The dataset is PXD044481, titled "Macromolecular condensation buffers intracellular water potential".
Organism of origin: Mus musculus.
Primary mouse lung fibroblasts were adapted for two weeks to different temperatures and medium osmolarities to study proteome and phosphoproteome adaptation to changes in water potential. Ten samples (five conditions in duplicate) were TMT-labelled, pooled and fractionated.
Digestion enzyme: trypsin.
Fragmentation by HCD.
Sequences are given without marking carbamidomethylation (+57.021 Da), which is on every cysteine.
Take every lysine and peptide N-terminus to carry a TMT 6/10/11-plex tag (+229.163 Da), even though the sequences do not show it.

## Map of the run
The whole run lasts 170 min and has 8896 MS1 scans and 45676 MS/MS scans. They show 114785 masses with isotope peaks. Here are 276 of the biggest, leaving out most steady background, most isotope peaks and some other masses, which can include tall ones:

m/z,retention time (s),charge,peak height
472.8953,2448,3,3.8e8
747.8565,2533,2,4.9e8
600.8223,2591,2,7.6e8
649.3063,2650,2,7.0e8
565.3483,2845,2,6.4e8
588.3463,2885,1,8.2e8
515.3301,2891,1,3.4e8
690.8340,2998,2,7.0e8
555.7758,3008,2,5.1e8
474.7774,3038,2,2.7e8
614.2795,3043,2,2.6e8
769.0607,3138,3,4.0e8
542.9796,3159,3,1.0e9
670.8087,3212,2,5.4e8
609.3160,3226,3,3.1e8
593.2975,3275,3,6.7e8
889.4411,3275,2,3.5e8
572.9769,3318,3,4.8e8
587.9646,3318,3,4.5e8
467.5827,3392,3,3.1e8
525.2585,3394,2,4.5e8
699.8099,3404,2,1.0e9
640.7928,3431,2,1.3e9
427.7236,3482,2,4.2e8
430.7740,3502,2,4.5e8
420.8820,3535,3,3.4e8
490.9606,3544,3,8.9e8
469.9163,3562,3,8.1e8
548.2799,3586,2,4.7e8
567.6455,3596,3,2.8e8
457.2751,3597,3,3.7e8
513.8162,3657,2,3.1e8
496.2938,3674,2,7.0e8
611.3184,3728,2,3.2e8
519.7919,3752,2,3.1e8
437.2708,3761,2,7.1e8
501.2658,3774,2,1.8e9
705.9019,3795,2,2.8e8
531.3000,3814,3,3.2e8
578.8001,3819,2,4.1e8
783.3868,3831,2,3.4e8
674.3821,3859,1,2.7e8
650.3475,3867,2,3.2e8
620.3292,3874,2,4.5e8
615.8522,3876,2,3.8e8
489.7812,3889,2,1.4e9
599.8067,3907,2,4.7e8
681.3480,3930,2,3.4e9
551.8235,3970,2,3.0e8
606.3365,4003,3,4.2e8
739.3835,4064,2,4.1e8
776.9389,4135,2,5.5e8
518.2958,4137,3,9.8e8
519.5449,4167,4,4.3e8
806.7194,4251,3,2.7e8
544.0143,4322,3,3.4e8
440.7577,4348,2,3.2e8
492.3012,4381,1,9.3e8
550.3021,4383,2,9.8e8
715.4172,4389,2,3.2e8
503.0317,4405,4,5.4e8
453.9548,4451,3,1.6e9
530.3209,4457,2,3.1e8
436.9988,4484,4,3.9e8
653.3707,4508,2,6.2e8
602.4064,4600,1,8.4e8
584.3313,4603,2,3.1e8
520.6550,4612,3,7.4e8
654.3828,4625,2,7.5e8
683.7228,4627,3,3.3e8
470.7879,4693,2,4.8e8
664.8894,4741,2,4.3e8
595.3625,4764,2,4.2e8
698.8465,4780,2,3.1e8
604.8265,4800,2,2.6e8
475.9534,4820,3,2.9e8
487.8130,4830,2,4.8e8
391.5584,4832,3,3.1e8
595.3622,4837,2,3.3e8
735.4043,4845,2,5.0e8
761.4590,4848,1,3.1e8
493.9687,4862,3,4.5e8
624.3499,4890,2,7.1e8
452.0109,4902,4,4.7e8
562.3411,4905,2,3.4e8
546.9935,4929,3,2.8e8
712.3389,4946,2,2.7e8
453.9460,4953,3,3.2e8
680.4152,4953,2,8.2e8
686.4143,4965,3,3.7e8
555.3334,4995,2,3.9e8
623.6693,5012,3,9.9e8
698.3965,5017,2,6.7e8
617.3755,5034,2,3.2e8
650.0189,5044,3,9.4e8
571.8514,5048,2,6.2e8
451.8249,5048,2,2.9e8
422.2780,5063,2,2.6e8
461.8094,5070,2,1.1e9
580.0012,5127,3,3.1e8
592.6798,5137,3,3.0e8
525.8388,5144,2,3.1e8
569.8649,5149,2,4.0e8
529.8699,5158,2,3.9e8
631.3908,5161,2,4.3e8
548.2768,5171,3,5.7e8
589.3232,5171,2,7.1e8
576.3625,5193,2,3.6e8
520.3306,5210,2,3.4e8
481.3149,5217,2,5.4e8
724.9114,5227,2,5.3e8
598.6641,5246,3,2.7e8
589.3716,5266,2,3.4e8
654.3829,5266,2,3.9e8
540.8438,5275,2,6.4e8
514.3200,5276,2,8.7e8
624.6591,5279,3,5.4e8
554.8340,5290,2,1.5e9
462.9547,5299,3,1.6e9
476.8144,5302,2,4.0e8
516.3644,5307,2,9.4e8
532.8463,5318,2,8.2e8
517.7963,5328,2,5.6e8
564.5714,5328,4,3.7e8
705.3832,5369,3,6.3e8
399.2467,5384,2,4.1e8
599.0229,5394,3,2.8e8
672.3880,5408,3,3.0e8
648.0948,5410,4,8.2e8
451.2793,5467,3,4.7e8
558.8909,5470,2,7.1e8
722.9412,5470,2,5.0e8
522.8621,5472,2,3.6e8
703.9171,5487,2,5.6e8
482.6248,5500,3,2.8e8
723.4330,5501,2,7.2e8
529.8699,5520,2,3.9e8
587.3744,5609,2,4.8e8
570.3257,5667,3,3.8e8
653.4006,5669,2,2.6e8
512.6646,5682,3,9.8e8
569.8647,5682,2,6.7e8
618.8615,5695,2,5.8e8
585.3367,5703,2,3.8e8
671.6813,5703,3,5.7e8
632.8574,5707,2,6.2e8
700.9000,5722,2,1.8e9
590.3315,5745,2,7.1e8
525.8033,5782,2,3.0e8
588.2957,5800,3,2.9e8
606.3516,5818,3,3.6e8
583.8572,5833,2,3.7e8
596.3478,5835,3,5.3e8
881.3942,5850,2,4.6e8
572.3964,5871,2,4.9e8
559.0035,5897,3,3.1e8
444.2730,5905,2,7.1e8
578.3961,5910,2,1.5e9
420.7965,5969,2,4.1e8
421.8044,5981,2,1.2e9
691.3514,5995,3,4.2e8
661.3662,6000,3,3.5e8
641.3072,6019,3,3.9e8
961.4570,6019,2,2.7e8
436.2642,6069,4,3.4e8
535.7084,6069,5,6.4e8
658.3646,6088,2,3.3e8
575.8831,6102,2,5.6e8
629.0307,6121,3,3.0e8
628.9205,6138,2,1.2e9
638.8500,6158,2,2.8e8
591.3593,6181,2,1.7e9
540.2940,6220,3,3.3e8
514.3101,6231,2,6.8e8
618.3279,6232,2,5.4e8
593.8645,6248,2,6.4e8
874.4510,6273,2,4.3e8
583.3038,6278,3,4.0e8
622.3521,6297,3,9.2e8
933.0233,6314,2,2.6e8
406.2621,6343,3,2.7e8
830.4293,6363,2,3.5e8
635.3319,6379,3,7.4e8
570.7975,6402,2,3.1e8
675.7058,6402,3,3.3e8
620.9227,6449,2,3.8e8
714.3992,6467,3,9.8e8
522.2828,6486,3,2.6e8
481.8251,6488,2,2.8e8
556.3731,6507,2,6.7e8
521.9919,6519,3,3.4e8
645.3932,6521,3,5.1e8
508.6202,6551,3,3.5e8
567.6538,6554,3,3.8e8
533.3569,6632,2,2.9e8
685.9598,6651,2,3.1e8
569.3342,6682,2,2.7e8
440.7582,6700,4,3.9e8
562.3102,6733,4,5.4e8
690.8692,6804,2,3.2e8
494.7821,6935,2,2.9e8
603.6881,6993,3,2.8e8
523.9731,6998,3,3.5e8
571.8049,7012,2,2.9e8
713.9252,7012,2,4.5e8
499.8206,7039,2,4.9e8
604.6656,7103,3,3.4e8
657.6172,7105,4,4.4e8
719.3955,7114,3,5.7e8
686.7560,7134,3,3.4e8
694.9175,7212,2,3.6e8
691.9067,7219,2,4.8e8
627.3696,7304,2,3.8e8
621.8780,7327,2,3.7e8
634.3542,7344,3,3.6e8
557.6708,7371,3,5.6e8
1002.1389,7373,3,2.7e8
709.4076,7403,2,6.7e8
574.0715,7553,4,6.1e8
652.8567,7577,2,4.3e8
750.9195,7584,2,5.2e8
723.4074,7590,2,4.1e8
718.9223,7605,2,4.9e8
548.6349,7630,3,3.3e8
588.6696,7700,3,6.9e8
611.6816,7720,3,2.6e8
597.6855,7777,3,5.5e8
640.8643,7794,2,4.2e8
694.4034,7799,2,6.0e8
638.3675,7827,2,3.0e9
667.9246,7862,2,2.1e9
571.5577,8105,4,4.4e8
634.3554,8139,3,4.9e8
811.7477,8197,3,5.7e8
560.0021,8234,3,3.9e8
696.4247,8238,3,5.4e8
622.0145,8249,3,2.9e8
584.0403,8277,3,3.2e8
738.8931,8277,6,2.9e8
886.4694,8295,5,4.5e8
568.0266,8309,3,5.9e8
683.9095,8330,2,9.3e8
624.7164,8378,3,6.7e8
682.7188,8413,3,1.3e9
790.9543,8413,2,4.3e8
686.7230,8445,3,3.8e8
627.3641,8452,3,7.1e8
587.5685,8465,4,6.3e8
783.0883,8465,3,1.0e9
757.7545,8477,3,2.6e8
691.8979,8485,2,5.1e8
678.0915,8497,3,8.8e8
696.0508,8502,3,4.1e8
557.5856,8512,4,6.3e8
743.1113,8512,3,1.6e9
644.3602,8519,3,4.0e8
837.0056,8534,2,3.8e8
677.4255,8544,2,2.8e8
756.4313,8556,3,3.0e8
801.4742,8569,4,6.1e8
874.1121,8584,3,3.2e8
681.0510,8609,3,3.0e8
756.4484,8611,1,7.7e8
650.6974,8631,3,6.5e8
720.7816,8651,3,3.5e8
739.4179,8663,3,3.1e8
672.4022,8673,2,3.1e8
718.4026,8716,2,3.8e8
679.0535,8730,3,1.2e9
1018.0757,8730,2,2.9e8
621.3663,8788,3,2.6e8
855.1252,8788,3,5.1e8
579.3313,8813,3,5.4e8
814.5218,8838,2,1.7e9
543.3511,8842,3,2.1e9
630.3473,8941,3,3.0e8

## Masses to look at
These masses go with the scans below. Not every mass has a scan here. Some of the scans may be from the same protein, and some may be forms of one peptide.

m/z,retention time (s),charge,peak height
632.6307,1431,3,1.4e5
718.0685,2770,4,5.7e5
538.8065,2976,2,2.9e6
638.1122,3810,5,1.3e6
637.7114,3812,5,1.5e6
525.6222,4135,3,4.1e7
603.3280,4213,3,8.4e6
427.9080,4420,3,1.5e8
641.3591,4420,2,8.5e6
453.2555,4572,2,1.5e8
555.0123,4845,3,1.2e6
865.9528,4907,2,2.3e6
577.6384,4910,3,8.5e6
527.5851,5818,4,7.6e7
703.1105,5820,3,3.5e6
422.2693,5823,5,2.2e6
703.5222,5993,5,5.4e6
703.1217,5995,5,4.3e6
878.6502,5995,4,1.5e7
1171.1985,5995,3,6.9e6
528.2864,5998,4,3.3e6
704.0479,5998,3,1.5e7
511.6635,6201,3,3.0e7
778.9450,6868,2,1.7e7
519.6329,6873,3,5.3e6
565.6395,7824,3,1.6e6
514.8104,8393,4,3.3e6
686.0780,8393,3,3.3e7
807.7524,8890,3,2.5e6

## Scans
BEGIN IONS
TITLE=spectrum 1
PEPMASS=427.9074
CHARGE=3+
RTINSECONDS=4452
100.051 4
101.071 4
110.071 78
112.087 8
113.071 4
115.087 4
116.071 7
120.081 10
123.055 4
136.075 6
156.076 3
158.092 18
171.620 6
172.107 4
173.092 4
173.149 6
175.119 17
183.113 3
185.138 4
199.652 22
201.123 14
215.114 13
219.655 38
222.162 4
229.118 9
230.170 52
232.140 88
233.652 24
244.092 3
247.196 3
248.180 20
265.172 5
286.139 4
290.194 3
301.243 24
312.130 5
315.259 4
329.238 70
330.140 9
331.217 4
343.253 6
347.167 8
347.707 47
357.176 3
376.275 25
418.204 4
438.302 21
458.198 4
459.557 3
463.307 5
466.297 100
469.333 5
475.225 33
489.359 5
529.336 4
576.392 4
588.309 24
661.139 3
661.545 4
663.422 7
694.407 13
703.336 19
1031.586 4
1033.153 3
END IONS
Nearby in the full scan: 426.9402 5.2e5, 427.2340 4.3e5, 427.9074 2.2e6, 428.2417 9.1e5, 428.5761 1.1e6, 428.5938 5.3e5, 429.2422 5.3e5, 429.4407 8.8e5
Putative peptide: VHIDIGADGR, 0.99
From: Heterogeneous nuclear ribonucleoprotein H3 (Hnrnph3, D3Z3N4)
Matched peaks:
110.071,imm. H
112.087,imm. R-NH3
158.092,y1-NH3
175.119,y1
201.123,ID-CO internal
215.114,y2-NH3
229.118,ID internal
230.170,intact tag
232.140,y2
233.652,b2^2
244.092,GAD internal
286.139,DIG internal
290.194,b3^2
301.243,a1
329.238,b1
330.140,y3-NH3
347.167,y3
347.707,b4^2
357.176,DIGA internal
418.204,y4
438.302,a2
458.198,y5-NH3
466.297,b2
475.225,y5
588.309,y6
694.407,b4
703.336,y7

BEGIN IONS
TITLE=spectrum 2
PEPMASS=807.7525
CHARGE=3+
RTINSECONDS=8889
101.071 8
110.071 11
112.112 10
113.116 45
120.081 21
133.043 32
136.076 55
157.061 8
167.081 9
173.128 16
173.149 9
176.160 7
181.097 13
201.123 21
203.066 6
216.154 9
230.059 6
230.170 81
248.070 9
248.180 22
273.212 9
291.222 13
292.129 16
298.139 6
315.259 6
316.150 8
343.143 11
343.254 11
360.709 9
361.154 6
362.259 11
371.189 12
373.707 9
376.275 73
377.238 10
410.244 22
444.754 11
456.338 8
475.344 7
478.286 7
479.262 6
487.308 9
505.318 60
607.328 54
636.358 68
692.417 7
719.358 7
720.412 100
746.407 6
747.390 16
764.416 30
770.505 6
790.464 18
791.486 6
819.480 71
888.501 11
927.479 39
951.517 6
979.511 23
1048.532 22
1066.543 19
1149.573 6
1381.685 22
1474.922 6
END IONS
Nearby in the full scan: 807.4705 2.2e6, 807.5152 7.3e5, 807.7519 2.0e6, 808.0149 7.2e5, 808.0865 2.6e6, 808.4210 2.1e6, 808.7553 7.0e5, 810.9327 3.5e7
Putative peptide: FTELVCSLSDIYQMEK, 0.99
From: Protein-tyrosine kinase 2-beta (Ptk2b, Q9QVP9)
Matched peaks:
101.071,imm. Q
120.081,imm. F
133.043,imm. C(cam)
136.076,imm. Y
173.128,SL-CO internal
201.123,SL internal
203.066,SD internal
230.059,CS-H2O internal
230.170,intact tag
248.070,CS internal
292.129,YQ internal
298.139,LSD-H2O internal
316.150,LSD internal
343.143,CSL-H2O internal
361.154,CSL internal
373.707,y4-H2O^2
376.275,y1
377.238,b1
478.286,b2
487.308,y2-H2O
505.318,y2
607.328,b3
636.358,y3
692.417,a4
720.412,b4
746.407,y4-H2O
747.390,y4-NH3
764.416,y4
791.486,a5
819.480,b5
927.479,y5
951.517,a6
979.511,b6
1048.532,b7-H2O
1066.543,b7
1381.685,b10

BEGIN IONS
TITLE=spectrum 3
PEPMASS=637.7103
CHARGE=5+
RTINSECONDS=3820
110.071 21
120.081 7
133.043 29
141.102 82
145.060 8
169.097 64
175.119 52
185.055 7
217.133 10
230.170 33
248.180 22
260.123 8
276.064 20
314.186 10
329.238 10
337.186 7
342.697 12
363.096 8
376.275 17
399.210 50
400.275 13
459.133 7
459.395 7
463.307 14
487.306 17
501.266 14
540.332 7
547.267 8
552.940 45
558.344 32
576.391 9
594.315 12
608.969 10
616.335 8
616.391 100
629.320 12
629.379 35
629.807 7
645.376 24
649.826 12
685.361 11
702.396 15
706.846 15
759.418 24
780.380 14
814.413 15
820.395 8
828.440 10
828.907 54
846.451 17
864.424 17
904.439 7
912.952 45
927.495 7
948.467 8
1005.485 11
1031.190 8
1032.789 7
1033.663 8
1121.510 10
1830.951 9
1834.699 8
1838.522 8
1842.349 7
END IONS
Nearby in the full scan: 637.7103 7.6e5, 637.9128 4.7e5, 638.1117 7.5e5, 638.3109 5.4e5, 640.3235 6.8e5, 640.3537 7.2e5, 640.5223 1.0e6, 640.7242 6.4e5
Putative peptide: VASASGGSCDAPAPAPFNHRPGSHLDSHR, 0.99
From: a variant or close relative of Drebrin (Dbn1, Q9QXS6)
Matched peaks:
110.071,imm. H
120.081,imm. F
133.043,imm. C(cam)
141.102,AP-CO internal
145.060,SG internal
169.097,AP internal
175.119,y1
230.170,intact tag
276.064,CD internal
329.238,b1
337.186,APAP internal
363.096,SCD internal
399.210,y3
400.275,b2
487.306,b3
540.332,b4-H2O
552.940,y14^3
558.344,b4
608.969,y16^3
645.376,b5
649.826,y11^2
702.396,b6
706.846,y12^2
759.418,b7
780.380,y13^2
820.395,y14-NH3^2
828.440,b8-H2O
828.907,y14^2
846.451,b8
864.424,y15^2
904.439,y16-NH3^2
912.952,y16^2
948.467,y17^2
1005.485,y9
1121.510,b10

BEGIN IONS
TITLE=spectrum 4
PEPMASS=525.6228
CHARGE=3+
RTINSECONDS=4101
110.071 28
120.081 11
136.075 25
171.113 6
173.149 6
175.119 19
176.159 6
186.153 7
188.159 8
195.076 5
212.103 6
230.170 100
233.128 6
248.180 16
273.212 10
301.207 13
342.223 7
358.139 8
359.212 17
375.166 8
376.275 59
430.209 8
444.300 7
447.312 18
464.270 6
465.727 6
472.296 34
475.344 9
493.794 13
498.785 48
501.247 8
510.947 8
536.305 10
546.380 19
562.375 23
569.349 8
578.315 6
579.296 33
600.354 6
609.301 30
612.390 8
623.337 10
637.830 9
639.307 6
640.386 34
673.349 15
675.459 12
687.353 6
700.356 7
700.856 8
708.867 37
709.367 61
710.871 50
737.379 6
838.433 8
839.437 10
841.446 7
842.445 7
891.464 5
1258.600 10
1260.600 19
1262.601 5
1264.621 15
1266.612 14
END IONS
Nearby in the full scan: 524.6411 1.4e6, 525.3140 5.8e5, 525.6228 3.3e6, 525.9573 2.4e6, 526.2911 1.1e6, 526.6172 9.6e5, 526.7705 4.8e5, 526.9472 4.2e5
Putative peptide: EIPAPTNSCK, 0.99
From: Zinc finger E-box-binding homeobox 1 (Zeb1, Q64318)
Matched peaks:
230.170,intact tag
359.212,b1
376.275,y1
444.300,a2
472.296,b2
536.305,y2
569.349,b3
612.390,a4
623.337,y3
640.386,b4
737.379,y4
838.433,y5

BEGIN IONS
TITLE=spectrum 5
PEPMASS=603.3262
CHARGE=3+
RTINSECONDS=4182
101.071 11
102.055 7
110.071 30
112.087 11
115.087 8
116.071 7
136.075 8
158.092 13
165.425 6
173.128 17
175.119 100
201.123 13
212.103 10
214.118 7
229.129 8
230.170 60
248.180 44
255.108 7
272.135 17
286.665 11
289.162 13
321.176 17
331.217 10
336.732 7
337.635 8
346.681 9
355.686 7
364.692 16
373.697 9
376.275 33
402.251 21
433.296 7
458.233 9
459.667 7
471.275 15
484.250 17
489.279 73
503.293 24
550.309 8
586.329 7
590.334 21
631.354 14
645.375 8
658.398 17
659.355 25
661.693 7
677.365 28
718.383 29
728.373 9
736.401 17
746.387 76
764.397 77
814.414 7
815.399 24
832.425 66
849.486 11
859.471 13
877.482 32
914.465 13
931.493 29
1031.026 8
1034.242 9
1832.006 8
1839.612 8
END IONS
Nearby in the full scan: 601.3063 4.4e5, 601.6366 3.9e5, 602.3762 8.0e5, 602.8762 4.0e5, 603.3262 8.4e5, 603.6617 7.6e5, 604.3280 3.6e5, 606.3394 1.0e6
Putative peptide: TASTSSLVNSQTLNR, 0.99
From: TGF-beta-activated kinase 1 and MAP3K7-binding protein 2 (Tab2, Q99K90)
Matched peaks:
101.071,imm. Q
112.087,imm. R-NH3
158.092,y1-NH3
173.128,SL-CO internal
175.119,y1
201.123,SL internal
214.118,VN internal
230.170,intact tag
272.135,y2-NH3
289.162,y2
331.217,b1
402.251,b2
471.275,b3-H2O
503.293,y4
590.334,b4
631.354,y5
659.355,b5-H2O
677.365,b5
718.383,y6
736.401,a6
746.387,b6-H2O
764.397,b6
814.414,y7-H2O
815.399,y7-NH3
832.425,y7
849.486,a7
859.471,b7-H2O
877.482,b7
914.465,y8-NH3
931.493,y8

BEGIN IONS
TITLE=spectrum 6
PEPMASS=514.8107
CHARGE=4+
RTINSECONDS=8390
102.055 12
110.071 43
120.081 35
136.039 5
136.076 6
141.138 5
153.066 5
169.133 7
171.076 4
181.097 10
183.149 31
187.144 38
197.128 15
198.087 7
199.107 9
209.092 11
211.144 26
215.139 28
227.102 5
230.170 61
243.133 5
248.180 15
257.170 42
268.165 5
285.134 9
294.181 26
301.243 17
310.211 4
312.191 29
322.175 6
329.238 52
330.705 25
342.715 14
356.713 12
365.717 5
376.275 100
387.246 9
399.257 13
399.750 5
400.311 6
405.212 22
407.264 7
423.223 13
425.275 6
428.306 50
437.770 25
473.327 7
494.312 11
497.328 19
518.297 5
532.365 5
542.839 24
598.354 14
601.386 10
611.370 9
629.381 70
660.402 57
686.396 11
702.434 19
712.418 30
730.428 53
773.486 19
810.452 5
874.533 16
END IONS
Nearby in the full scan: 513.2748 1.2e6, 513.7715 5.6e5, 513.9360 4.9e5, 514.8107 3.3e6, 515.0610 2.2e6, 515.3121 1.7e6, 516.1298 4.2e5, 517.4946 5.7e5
Putative peptide: VVSNTIEPLTLFHK, 0.99
From: Microtubule-associated protein 1A (Map1a, Q9QYR6)
Matched peaks:
102.055,imm. E
110.071,imm. H
120.081,imm. F
183.149,PL-CO internal
187.144,TI-CO internal
197.128,TI-H2O internal
199.107,EP-CO internal
209.092,EP-H2O internal
211.144,PL internal
215.139,TI internal
227.102,EP internal
230.170,intact tag
243.133,IE internal
257.170,y2^2
285.134,FH internal
294.181,PLT-H2O internal
301.243,a1
312.191,PLT internal
329.238,b1
330.705,y3^2
376.275,y1
387.246,y4^2
400.311,a2
425.275,PLTL internal
428.306,b2
437.770,y5^2
494.312,y6^2
497.328,b3-H2O
542.839,y7^2
598.354,y8-H2O^2
601.386,a4
611.370,b4-H2O
629.381,b4
660.402,y3
702.434,a5
712.418,b5-H2O
730.428,b5
773.486,y4
874.533,y5

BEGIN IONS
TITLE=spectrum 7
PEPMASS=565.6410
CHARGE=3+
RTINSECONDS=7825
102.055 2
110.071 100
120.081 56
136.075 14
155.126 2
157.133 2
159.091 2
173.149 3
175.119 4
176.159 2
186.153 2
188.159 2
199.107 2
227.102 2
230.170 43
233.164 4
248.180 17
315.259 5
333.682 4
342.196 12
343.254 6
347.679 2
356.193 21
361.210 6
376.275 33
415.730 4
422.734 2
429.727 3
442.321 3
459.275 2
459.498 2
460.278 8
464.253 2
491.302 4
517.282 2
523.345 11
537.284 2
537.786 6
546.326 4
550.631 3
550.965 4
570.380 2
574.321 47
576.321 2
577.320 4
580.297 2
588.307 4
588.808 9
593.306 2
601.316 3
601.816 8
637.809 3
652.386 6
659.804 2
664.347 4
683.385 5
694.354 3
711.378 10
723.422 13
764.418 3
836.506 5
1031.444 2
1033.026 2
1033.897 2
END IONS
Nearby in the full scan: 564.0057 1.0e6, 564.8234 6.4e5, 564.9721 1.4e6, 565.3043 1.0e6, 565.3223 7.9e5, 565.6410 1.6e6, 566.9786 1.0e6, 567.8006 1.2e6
Putative peptide: unassigned
Some peaks fit a peptide that may have been co-isolated: MVNHFIAEFK, 3+, precursor 565.32. Ions: y1 376.275, b2 460.278, y2 523.345, b3 574.321, y3 652.386, b4 711.378, y4 723.422, y5 836.506

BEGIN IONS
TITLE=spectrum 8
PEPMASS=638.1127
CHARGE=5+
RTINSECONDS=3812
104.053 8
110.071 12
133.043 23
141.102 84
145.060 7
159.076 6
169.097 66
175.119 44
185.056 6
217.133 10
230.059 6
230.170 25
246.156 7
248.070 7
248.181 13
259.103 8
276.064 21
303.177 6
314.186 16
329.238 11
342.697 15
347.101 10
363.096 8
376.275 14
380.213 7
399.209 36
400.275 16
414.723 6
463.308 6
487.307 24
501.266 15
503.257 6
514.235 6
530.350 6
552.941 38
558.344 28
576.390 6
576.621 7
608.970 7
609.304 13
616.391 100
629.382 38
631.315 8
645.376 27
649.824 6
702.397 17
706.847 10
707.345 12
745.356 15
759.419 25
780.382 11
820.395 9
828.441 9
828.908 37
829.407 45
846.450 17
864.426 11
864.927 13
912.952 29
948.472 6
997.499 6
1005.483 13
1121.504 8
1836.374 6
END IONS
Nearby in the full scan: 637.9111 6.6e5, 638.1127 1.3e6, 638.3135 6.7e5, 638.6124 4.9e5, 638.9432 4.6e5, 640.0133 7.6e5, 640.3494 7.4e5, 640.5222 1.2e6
Putative peptide: VASASGGSCDAPAPAPFNHRPGSHLDSHR at M+2, 0.99
From: a variant or close relative of Drebrin (Dbn1, Q9QXS6)
Matched peaks:
110.071,imm. H
133.043,imm. C(cam)
141.102,AP-CO internal
145.060,SG internal
159.076,AS internal
169.097,AP internal
175.119,y1
230.059,SC-H2O internal
230.170,intact tag
248.070,SC internal
276.064,CD internal
329.238,b1
347.101,CDA internal
363.096,SCD internal
399.209,y3
400.275,b2
487.307,b3
514.235,y4
530.350,a4
552.941,y14^3
558.344,b4
576.621,y15^3
608.970,y16^3
609.304,y5-H2O
645.376,b5
649.824,y11^2
702.397,b6
706.847,y12^2
707.345,y12^2 iso1
759.419,b7
780.382,y13^2
820.395,y14-NH3^2
828.441,b8-H2O
828.908,y14^2
829.407,y14^2 iso1
846.450,b8
864.426,y15^2
864.927,y15^2 iso1
912.952,y16^2
948.472,y17^2
1005.483,y9
1121.504,b10

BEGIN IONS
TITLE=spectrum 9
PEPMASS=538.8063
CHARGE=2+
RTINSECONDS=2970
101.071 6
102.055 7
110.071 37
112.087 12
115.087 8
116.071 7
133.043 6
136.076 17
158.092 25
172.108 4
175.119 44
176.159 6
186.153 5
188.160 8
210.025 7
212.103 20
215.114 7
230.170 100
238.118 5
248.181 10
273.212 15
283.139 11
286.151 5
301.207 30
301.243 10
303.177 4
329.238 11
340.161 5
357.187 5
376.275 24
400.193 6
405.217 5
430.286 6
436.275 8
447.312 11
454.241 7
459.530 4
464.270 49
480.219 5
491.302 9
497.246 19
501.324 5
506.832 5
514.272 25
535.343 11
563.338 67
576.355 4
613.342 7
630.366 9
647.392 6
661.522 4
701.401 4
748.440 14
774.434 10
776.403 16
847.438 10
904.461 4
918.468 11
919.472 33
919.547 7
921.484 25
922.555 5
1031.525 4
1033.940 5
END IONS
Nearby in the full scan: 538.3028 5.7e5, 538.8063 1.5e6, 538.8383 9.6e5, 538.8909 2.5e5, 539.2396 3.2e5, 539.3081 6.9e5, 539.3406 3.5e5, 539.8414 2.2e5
Putative peptide: AYVPNAGR, 0.98
From: DNA repair nuclease/redox regulator APEX1 (Apex1, P28352)
Matched peaks:
112.087,imm. R-NH3
136.076,imm. Y
158.092,y1-NH3
175.119,y1
212.103,PN internal
215.114,y2-NH3
230.170,intact tag
273.212,a1
283.139,PNA internal
286.151,y3-NH3
301.207,b1
303.177,y3
340.161,PNAG internal
400.193,y4-NH3
436.275,a2
464.270,b2
497.246,y5-NH3
514.272,y5
535.343,a3
563.338,b3
613.342,y6
774.434,b5
776.403,y7

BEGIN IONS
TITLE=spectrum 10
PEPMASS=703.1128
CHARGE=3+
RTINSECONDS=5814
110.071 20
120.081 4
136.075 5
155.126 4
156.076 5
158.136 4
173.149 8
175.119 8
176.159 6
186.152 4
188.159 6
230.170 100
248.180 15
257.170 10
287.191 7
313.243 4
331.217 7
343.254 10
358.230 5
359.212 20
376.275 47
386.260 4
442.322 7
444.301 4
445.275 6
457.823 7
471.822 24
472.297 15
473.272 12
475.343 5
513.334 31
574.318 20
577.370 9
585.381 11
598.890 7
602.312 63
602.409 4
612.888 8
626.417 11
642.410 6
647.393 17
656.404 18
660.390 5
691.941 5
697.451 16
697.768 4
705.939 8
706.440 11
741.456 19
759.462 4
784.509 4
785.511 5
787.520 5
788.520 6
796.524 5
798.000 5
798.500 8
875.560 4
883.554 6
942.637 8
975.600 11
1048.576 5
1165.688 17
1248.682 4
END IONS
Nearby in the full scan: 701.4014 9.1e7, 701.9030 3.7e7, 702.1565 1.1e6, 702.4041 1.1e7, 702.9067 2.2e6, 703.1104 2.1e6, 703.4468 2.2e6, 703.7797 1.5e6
Putative peptide: ELLKPNASVALHK, 0.99
From: 26S proteasome regulatory subunit 6B (Psmc4, P54775)
Matched peaks:
110.071,imm. H
230.170,intact tag
257.170,y2^2
331.217,a1
359.212,b1
376.275,y1
444.301,a2
471.822,b4^2
472.297,b2
513.334,y2
577.370,b6^2
585.381,b3
612.888,b7^2
626.417,y3
647.393,b8-H2O^2
656.404,b8^2
697.451,y4
705.939,b9^2
706.440,b9^2 iso1
741.456,b10^2
796.524,y5
798.000,b11^2
798.500,b11^2 iso1
883.554,y6
942.637,b4
1165.688,y9

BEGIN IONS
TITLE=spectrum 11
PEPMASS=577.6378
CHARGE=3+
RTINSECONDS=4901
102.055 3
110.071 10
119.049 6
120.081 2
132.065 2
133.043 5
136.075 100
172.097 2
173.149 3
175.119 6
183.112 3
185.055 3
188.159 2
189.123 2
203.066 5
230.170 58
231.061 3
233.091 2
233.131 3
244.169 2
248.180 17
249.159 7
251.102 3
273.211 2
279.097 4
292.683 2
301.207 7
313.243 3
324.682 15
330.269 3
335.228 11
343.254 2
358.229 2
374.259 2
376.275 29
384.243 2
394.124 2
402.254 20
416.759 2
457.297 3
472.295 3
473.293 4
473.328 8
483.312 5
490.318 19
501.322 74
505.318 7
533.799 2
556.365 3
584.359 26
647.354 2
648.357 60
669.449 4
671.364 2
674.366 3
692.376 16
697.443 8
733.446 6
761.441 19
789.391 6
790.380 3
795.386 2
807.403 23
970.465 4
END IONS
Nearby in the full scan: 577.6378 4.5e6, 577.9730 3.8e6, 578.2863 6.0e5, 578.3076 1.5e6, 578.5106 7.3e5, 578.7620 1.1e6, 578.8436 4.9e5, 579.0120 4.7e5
Putative peptide: ATVM(ox)LYDDSNK, 0.99
From: Vasodilator-stimulated phosphoprotein (Vasp, P70460)
Matched peaks:
136.075,imm. Y
185.055,DS-H2O internal
203.066,DS internal
230.170,intact tag
231.061,DD internal
251.102,YD-CO internal
273.211,a1
279.097,YD internal
301.207,b1
374.259,a2
376.275,y1
384.243,b2-H2O
394.124,YDD internal
402.254,b2
473.293,y2-NH3
473.328,a3
483.312,b3-H2O
490.318,y2
501.322,b3
584.359,b4-CH4SO
648.357,b4
674.366,y4-H2O
692.376,y4
697.443,b5-CH4SO
733.446,a5
761.441,b5
789.391,y5-H2O
790.380,y5-NH3
807.403,y5
970.465,y6

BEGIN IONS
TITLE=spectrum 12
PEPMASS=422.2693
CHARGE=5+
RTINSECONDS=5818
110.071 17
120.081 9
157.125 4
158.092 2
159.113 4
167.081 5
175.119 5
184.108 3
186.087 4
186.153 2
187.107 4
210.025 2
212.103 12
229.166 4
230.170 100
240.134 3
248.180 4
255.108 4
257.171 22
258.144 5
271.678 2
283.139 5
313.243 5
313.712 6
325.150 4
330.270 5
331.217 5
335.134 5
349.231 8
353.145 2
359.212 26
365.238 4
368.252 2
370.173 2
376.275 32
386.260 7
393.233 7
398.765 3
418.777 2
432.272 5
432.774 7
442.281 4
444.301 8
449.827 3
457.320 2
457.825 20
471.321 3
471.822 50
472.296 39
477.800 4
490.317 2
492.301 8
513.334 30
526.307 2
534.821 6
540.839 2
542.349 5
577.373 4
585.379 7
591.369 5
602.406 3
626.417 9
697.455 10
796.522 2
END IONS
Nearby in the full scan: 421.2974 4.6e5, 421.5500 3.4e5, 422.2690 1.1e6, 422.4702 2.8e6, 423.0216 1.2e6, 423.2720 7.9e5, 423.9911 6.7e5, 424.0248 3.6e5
Same neutral mass as scan 10, at another charge and at about the same time. The peaks in common include that scan's b4^2, b6^2, y1, y2, y2^2, y3, y4 and y5.
Putative peptide: ELLKPNASVALHK, 0.99
From: 26S proteasome regulatory subunit 6B (Psmc4, P54775)
Matched peaks:
110.071,imm. H
158.092,NA-CO internal
159.113,SV-CO internal
184.108,PN-CO internal
186.087,NA internal
187.107,SV internal
212.103,PN internal
230.170,intact tag
240.134,ASV-H2O internal
257.171,y2^2
258.144,ASV internal
283.139,PNA internal
313.712,y3^2
331.217,a1
349.231,y4^2
359.212,b1
370.173,PNAS internal
376.275,y1
398.765,y5^2
442.281,y6^2
444.301,a2
471.822,b4^2
472.296,b2
477.800,y7^2
513.334,y2
526.307,y8-NH3^2
534.821,y8^2
577.373,b6^2
585.379,b3
626.417,y3
697.455,y4
796.522,y5

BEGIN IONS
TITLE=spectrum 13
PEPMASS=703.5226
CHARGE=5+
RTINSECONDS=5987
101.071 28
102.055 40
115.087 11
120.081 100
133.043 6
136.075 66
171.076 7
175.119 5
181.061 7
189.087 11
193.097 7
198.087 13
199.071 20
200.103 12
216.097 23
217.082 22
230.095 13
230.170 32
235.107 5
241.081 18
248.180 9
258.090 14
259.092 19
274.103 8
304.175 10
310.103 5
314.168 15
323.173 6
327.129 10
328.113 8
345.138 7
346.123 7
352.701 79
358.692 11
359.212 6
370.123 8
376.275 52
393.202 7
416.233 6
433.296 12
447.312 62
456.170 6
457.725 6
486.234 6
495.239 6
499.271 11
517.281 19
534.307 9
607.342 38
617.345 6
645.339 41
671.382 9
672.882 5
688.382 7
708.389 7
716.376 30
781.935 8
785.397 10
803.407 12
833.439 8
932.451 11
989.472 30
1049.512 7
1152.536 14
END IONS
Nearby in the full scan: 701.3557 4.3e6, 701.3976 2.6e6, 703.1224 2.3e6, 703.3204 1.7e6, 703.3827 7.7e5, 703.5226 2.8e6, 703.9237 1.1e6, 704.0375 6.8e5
Putative peptide: EGTQASEGYFSQSQEEEFAQSEEPCAK at M+2, 0.95
From: Drebrin (Dbn1, Q9QXS6)
Matched peaks:
101.071,imm. Q
102.055,imm. E
120.081,imm. F
133.043,imm. C(cam)
136.075,imm. Y
189.087,SE-CO internal
198.087,SQ-H2O internal
199.071,SE-H2O internal
200.103,QA internal
216.097,SQ internal
217.082,SE internal
230.095,PC-CO internal
230.170,intact tag
235.107,FS internal
241.081,EE-H2O internal
258.090,PC internal
259.092,EE internal
274.103,SEG internal
304.175,y3^2
327.129,SQE-H2O internal
328.113,SEE-H2O internal
345.138,SQE internal
346.123,SEE internal
352.701,y4^2
359.212,b1
376.275,y1
416.233,b2
447.312,y2
499.271,b3-H2O
517.281,b3
607.342,y3
617.345,a4
645.339,b4
688.382,a5
716.376,b5
785.397,b6-H2O
803.407,b6
833.439,y5
932.451,b7
989.472,b8
1049.512,y7
1152.536,b9

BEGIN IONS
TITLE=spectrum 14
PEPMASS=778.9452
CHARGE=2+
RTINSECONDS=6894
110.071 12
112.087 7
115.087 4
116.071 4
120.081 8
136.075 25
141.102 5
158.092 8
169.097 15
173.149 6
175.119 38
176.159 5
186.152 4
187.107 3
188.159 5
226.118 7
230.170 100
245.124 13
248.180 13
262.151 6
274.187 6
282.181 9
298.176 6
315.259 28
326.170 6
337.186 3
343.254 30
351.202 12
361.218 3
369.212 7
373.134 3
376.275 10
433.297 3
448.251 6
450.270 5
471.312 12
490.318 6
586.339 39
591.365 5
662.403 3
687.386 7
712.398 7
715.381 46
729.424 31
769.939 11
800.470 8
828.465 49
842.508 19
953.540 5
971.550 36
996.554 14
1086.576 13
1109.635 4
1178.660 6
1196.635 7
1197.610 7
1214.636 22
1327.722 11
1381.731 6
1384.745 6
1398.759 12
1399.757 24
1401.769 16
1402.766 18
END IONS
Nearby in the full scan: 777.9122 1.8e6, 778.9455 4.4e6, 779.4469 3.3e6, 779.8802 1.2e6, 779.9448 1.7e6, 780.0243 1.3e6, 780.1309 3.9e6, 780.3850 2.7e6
Putative peptide: IQDEIPALSVSR, 0.99
From: 26S proteasome regulatory subunit 6B (Psmc4, P54775)
Matched peaks:
112.087,imm. R-NH3
141.102,PA-CO internal
158.092,y1-NH3
169.097,PA internal
175.119,y1
187.107,SV internal
230.170,intact tag
245.124,y2-NH3
262.151,y2
282.181,IPA internal
315.259,a1
343.254,b1
361.218,y3
369.212,PALS internal
373.134,QDE internal
448.251,y4
471.312,b2
586.339,b3
687.386,a4
712.398,y7-NH3
715.381,b4
729.424,y7
769.939,parent-H2O^2
800.470,a5
828.465,b5
842.508,y8
953.540,y9-H2O
971.550,y9
996.554,b7
1086.576,y10
1109.635,b8
1178.660,b9-H2O
1196.635,y11-H2O
1197.610,y11-NH3
1214.636,y11

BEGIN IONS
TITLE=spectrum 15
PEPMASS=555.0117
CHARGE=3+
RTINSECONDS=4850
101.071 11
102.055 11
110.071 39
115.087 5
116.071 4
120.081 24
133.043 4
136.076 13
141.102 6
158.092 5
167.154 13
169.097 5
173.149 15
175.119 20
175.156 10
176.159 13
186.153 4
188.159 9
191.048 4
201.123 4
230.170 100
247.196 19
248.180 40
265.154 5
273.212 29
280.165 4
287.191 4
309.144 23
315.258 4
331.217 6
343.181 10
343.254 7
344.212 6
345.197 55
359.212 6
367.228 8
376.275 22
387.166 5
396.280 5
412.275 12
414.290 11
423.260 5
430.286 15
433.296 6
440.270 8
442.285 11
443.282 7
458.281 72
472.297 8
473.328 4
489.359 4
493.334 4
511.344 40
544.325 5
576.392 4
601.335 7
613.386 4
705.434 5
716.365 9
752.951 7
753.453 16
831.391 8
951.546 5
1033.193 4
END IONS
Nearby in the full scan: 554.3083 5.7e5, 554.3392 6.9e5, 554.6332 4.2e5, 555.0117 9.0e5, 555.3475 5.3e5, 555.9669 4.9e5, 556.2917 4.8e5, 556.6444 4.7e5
Putative peptide: EKELESIK, 0.85; else anything else, 0.15
From: Formin-like protein 3 (Fmnl3, Q6ZPF4)
Matched peaks:
102.055,imm. E
230.170,intact tag
331.217,a1
344.212,y4-H2O^2
359.212,b1
376.275,y1
423.260,b3^2
489.359,y2
544.325,b5^2
576.392,y3
705.434,y4

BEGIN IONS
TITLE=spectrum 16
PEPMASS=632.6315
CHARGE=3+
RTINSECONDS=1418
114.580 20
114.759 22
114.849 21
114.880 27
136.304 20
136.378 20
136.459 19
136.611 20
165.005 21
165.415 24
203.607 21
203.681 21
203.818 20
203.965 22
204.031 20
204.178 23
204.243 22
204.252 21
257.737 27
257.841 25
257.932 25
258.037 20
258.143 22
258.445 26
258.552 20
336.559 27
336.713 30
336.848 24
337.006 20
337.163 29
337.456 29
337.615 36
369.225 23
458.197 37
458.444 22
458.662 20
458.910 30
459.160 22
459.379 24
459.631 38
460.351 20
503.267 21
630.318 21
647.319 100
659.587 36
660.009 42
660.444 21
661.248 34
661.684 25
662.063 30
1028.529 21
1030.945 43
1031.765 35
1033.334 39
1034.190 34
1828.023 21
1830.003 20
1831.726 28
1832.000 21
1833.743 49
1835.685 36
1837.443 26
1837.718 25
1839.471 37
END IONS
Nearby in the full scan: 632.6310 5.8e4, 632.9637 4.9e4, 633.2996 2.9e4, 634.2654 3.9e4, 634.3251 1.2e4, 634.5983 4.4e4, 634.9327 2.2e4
Putative peptide: ASDSGPSSSSSSSSSPPR, 0.60; else anything else, 0.40
From: Drebrin (Dbn1, Q9QXS6), if the peptide is right
Matched peaks:
369.225,y3
503.267,b3
630.318,y6
647.319,b5

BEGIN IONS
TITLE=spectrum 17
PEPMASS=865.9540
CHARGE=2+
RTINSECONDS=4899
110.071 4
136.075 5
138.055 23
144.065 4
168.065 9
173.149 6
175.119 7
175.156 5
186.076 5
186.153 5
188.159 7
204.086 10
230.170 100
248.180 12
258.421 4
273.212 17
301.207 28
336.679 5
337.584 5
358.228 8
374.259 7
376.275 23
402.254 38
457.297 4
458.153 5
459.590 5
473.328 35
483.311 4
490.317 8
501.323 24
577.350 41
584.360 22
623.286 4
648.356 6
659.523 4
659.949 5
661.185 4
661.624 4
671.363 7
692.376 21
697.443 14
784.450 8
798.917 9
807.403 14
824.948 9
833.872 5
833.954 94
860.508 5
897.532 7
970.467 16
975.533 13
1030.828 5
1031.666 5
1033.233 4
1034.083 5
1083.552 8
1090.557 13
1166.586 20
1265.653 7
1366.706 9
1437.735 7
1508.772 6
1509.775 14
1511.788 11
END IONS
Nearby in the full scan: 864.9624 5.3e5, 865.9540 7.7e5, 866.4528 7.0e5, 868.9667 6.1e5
The same neutral mass as scan 11, in a different charge state and at about the same time. Shared peaks include scan 11's b2, b3, b4, y1, y2, y4, y5 and y6.
Putative peptide: ATVM(ox)LYDDSNK, 0.99
From: Vasodilator-stimulated phosphoprotein (Vasp, P70460)
Matched peaks:
136.075,imm. Y
230.170,intact tag
273.212,a1
301.207,b1
374.259,a2
376.275,y1
402.254,b2
473.328,a3
483.311,b3-H2O
490.317,y2
501.323,b3
577.350,y3
584.360,b4-CH4SO
648.356,b4
692.376,y4
697.443,b5-CH4SO
807.403,y5
833.954,parent-CH4SO^2
860.508,b6-CH4SO
970.467,y6
975.533,b7-CH4SO
1083.552,y7
1090.557,b8-CH4SO
1166.586,y8-CH4SO
1265.653,y9-CH4SO
1366.706,y10-CH4SO

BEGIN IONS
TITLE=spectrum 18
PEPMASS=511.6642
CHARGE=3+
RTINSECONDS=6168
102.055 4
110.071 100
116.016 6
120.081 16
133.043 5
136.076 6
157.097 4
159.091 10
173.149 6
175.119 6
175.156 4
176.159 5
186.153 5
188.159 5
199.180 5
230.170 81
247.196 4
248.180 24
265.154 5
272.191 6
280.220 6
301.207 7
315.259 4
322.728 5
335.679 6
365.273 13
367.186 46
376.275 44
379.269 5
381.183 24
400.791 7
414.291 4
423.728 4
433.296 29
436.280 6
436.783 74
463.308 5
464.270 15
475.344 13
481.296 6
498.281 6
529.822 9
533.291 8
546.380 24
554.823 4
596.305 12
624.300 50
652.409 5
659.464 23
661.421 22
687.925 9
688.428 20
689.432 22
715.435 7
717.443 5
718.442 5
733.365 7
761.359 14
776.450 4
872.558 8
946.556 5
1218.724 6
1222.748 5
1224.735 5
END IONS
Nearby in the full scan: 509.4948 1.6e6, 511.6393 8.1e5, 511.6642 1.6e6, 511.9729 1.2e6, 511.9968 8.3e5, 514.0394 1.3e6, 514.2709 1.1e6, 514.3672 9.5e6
Putative peptide: KGLDWVK, 0.99
From: DNA repair nuclease/redox regulator APEX1 (Apex1, P28352)
Matched peaks:
159.091,imm. W
230.170,intact tag
322.728,b2^2
376.275,y1
379.269,b3^2
436.783,b4^2
475.344,y2
529.822,b5^2
661.421,y3
776.450,y4
872.558,b4
946.556,y6
Another precursor seems to contribute: AYCHILLGK, 3+, precursor 511.64. Ions: y2 433.296, b2 464.270, y3 546.380, b3 624.300, y4 659.464, b4 761.359

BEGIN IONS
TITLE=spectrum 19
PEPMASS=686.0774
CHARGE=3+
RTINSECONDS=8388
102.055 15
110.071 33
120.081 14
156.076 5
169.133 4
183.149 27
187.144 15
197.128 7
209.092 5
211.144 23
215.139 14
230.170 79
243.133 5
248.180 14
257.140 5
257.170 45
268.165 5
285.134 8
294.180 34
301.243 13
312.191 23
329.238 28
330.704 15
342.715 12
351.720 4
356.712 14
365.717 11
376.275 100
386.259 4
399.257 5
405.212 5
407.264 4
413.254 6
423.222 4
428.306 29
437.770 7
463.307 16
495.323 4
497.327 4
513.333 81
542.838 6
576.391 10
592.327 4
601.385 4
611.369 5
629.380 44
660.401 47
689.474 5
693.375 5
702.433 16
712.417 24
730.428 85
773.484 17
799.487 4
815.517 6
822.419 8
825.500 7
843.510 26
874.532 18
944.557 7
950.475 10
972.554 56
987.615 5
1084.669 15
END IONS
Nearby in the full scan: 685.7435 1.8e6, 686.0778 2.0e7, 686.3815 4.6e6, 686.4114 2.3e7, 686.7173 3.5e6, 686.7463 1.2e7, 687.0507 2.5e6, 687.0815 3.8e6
The same neutral mass as scan 6, in a different charge state and at about the same time. The peaks in common include scan 6's y1, y2^2, y3, y3^2, y4, y5, y5^2 and y7^2.
Putative peptide: VVSNTIEPLTLFHK, 0.99
From: Microtubule-associated protein 1A (Map1a, Q9QYR6)
Matched peaks:
102.055,imm. E
110.071,imm. H
120.081,imm. F
183.149,PL-CO internal
187.144,TI-CO internal
197.128,TI-H2O internal
211.144,PL internal
215.139,TI internal
230.170,intact tag
243.133,IE internal
257.140,FH-CO internal
257.170,y2^2
285.134,FH internal
294.180,PLT-H2O internal
301.243,a1
312.191,PLT internal
329.238,b1
330.704,y3^2
376.275,y1
428.306,b2
437.770,y5^2
495.323,y2-H2O
497.327,b3-H2O
513.333,y2
542.838,y7^2
601.385,a4
611.369,b4-H2O
629.380,b4
660.401,y3
702.433,a5
712.417,b5-H2O
730.428,b5
773.484,y4
815.517,a6
825.500,b6-H2O
843.510,b6
874.532,y5
944.557,a7
972.554,b7
987.615,y6
1084.669,y7

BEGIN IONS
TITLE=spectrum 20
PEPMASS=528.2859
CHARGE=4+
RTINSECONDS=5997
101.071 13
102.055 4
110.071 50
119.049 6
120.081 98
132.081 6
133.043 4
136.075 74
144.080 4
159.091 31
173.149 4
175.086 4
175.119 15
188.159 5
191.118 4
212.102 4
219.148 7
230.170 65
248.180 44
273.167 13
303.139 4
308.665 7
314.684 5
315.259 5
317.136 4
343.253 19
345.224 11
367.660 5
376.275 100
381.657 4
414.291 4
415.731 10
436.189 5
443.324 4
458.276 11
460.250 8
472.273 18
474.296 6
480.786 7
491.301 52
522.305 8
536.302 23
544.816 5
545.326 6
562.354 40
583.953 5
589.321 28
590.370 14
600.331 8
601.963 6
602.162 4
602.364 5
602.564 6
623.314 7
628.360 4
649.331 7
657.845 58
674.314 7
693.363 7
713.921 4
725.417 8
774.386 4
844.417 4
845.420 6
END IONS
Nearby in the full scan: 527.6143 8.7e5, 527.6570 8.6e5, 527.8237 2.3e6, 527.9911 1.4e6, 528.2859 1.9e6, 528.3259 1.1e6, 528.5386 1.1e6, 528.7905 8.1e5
Putative peptide: DRDITLQQDAYWK, 0.99
From: Microtubule-associated protein 1A (Map1a, Q9QYR6)
Matched peaks:
101.071,imm. Q
136.075,imm. Y
159.091,imm. W
230.170,intact tag
273.167,y2-NH3^2
308.665,b3^2
376.275,y1
415.731,b5^2
472.273,b6^2
536.302,b7^2
545.326,y2-NH3
562.354,y2
589.321,y12^3
600.331,b8^2
649.331,b9-NH3^2
657.845,b9^2
693.363,b10^2
725.417,y3

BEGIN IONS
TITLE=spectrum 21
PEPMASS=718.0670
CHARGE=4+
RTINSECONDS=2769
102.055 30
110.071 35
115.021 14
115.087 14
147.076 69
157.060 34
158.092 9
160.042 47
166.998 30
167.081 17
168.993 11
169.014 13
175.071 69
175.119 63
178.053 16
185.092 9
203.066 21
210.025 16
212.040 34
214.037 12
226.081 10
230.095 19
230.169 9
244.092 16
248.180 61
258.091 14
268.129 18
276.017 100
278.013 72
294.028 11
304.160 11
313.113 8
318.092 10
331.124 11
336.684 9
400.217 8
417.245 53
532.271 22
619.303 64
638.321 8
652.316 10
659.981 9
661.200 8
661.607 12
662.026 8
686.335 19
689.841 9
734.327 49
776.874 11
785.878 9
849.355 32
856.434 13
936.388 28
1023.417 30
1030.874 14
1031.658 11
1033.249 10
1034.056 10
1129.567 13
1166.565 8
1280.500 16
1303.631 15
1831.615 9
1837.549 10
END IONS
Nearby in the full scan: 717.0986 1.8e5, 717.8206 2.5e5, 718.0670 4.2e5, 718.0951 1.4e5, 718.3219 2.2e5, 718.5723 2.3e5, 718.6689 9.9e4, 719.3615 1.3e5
Putative peptide: SSSSVTTSEAHPSTPCSSDDSDLER at M+1, 0.90
From: Vasodilator-stimulated phosphoprotein (Vasp, P70460)
Matched peaks:
102.055,imm. E
110.071,imm. H
158.092,y1-NH3
175.119,y1
230.169,intact tag
304.160,y2
318.092,SDD internal
400.217,y3-NH3
417.245,y3
532.271,y4
619.303,y5
652.316,b11^2
734.327,y6
785.878,b14-H2O^2
849.355,y7
936.388,y8
1023.417,y9
1166.565,b10
1280.500,y11
1303.631,b11

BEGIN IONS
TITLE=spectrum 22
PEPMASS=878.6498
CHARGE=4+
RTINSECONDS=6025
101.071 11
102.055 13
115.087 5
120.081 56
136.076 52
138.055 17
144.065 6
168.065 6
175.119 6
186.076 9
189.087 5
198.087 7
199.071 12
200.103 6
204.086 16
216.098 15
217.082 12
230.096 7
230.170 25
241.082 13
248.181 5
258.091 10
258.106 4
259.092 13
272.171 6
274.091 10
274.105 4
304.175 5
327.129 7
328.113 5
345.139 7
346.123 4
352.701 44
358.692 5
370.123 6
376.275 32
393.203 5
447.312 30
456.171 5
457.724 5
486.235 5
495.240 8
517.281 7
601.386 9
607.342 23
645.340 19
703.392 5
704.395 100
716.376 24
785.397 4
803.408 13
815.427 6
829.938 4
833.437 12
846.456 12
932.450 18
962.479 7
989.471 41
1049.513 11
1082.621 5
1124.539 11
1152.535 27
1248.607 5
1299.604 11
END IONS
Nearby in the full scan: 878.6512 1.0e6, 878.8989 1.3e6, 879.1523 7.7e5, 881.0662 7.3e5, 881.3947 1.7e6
Putative peptide: EGTQASEGYFSQSQEEEFAQSEEPCAK, 0.99
From: Drebrin (Dbn1, Q9QXS6)
Matched peaks:
101.071,imm. Q
102.055,imm. E
120.081,imm. F
136.076,imm. Y
189.087,SE-CO internal
198.087,SQ-H2O internal
199.071,SE-H2O internal
200.103,QA internal
216.098,SQ internal
217.082,SE internal
230.096,PC-CO internal
230.170,intact tag
241.082,EE-H2O internal
258.091,PC internal
258.106,QE internal
259.092,EE internal
274.105,SEG internal
304.175,y3^2
327.129,SQE-H2O internal
328.113,SEE-H2O internal
345.139,SQE internal
346.123,SEE internal
352.701,y4^2
376.275,y1
447.312,y2
517.281,b3
607.342,y3
645.340,b4
704.395,y4
716.376,b5
785.397,b6-H2O
803.408,b6
815.427,y5-H2O
833.437,y5
932.450,b7
962.479,y6
989.471,b8
1049.513,y7
1124.539,a9
1152.535,b9
1248.607,y9
1299.604,b10

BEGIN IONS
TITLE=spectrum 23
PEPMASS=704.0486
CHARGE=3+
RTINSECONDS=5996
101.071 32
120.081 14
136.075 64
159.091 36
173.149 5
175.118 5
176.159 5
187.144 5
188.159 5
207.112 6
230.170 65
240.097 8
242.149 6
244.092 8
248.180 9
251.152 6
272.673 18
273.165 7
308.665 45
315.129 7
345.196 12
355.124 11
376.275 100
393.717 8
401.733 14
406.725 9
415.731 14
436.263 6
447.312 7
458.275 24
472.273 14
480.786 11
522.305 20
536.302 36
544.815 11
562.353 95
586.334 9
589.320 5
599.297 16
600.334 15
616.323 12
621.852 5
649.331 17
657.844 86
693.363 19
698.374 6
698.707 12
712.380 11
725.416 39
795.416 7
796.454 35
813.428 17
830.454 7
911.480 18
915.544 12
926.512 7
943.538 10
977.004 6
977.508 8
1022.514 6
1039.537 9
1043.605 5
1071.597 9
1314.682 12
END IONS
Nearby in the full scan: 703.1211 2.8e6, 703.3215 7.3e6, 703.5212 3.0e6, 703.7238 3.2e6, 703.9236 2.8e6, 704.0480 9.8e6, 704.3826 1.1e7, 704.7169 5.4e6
The same neutral mass as scan 20, at another charge and at about the same time. Recurring here: that scan's b7^2, b8^2, b9^2, b10^2, y1, y2, y3 and y12^3.
Putative peptide: DRDITLQQDAYWK, 0.99
From: Microtubule-associated protein 1A (Map1a, Q9QYR6)
Matched peaks:
101.071,imm. Q
136.075,imm. Y
159.091,imm. W
230.170,intact tag
242.149,b2-H2O^2
244.092,QD internal
251.152,b2^2
273.165,y2-NH3^2
308.665,b3^2
315.129,QDA internal
345.196,b1
376.275,y1
406.725,b5-H2O^2
415.731,b5^2
472.273,b6^2
536.302,b7^2
562.353,y2
589.320,y12^3
599.297,b3-NH3
600.334,b8^2
616.323,b3
649.331,b9-NH3^2
657.844,b9^2
693.363,b10^2
698.374,parent-NH3^3
698.707,parent-NH3^3 iso1
712.380,b4-NH3
725.416,y3
796.454,y4
813.428,b5-NH3
830.454,b5
911.480,y5
915.544,a6
926.512,b6-NH3
943.538,b6
1022.514,y6-NH3
1039.537,y6
1043.605,a7
1071.597,b7
1314.682,b9

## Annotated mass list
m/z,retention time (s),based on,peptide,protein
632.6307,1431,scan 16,ASDSGPSSSSSSSSSPPR (uncertain),"Dbn1, if the peptide is right"
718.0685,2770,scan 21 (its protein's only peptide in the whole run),SSSSVTTSEAHPSTPCSSDDSDLER at M+1,Vasp (rests on one peptide)
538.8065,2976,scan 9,AYVPNAGR,Apex1
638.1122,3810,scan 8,VASASGGSCDAPAPAPFNHRPGSHLDSHR at M+2,a variant or close relative of Dbn1
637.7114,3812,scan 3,VASASGGSCDAPAPAPFNHRPGSHLDSHR,a variant or close relative of Dbn1
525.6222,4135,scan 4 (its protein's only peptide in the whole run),EIPAPTNSCK,Zeb1 (rests on one peptide)
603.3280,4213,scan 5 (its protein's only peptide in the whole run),TASTSSLVNSQTLNR,Tab2 (rests on one peptide)
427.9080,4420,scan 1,VHIDIGADGR,Hnrnph3
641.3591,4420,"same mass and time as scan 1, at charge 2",VHIDIGADGR,Hnrnph3
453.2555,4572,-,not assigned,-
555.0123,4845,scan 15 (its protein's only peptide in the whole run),EKELESIK,Fmnl3 (rests on one peptide)
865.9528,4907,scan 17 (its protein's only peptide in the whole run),ATVM(ox)LYDDSNK,Vasp (rests on one peptide)
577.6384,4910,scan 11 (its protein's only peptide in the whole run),ATVM(ox)LYDDSNK,Vasp (rests on one peptide)
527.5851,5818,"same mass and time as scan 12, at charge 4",ELLKPNASVALHK,Psmc4
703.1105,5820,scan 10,ELLKPNASVALHK,Psmc4
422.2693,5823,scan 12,ELLKPNASVALHK,Psmc4
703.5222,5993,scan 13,EGTQASEGYFSQSQEEEFAQSEEPCAK at M+2,Dbn1
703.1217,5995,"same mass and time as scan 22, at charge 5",EGTQASEGYFSQSQEEEFAQSEEPCAK,Dbn1
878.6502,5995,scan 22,EGTQASEGYFSQSQEEEFAQSEEPCAK,Dbn1
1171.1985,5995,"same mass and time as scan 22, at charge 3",EGTQASEGYFSQSQEEEFAQSEEPCAK,Dbn1
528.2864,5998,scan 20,DRDITLQQDAYWK,Map1a
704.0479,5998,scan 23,DRDITLQQDAYWK,Map1a
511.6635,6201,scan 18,KGLDWVK,Apex1
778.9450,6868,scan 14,IQDEIPALSVSR,Psmc4
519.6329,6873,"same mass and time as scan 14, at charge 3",IQDEIPALSVSR,Psmc4
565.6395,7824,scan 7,not assigned,-
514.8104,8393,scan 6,VVSNTIEPLTLFHK,Map1a
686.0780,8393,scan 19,VVSNTIEPLTLFHK,Map1a
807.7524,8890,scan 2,FTELVCSLSDIYQMEK,Ptk2b

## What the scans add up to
- Scans 3, 8, 13 and 22: 2 peptides of Drebrin (Dbn1, Q9QXS6) or of its close relatives. Scan 16 may belong here too.
- Scans 6, 19, 20 and 23: 2 peptides of Microtubule-associated protein 1A (Map1a, Q9QYR6). These scans cover residues 179-192 and 1658-1670 of its 2776 residues.
- Scans 9 and 18: 2 peptides of DNA repair nuclease/redox regulator APEX1 (Apex1, P28352). These scans cover residues 78-84 and 169-176 of its 317 residues.
- Scans 10, 12 and 14: 2 peptides of 26S proteasome regulatory subunit 6B (Psmc4, P54775). These scans cover residues 11-22 and 122-134 of its 418 residues.
- Scans 11, 17 and 21: 2 peptides of Vasodilator-stimulated phosphoprotein (Vasp, P70460). These scans cover residues 11-21 and 317-341 of its 375 residues.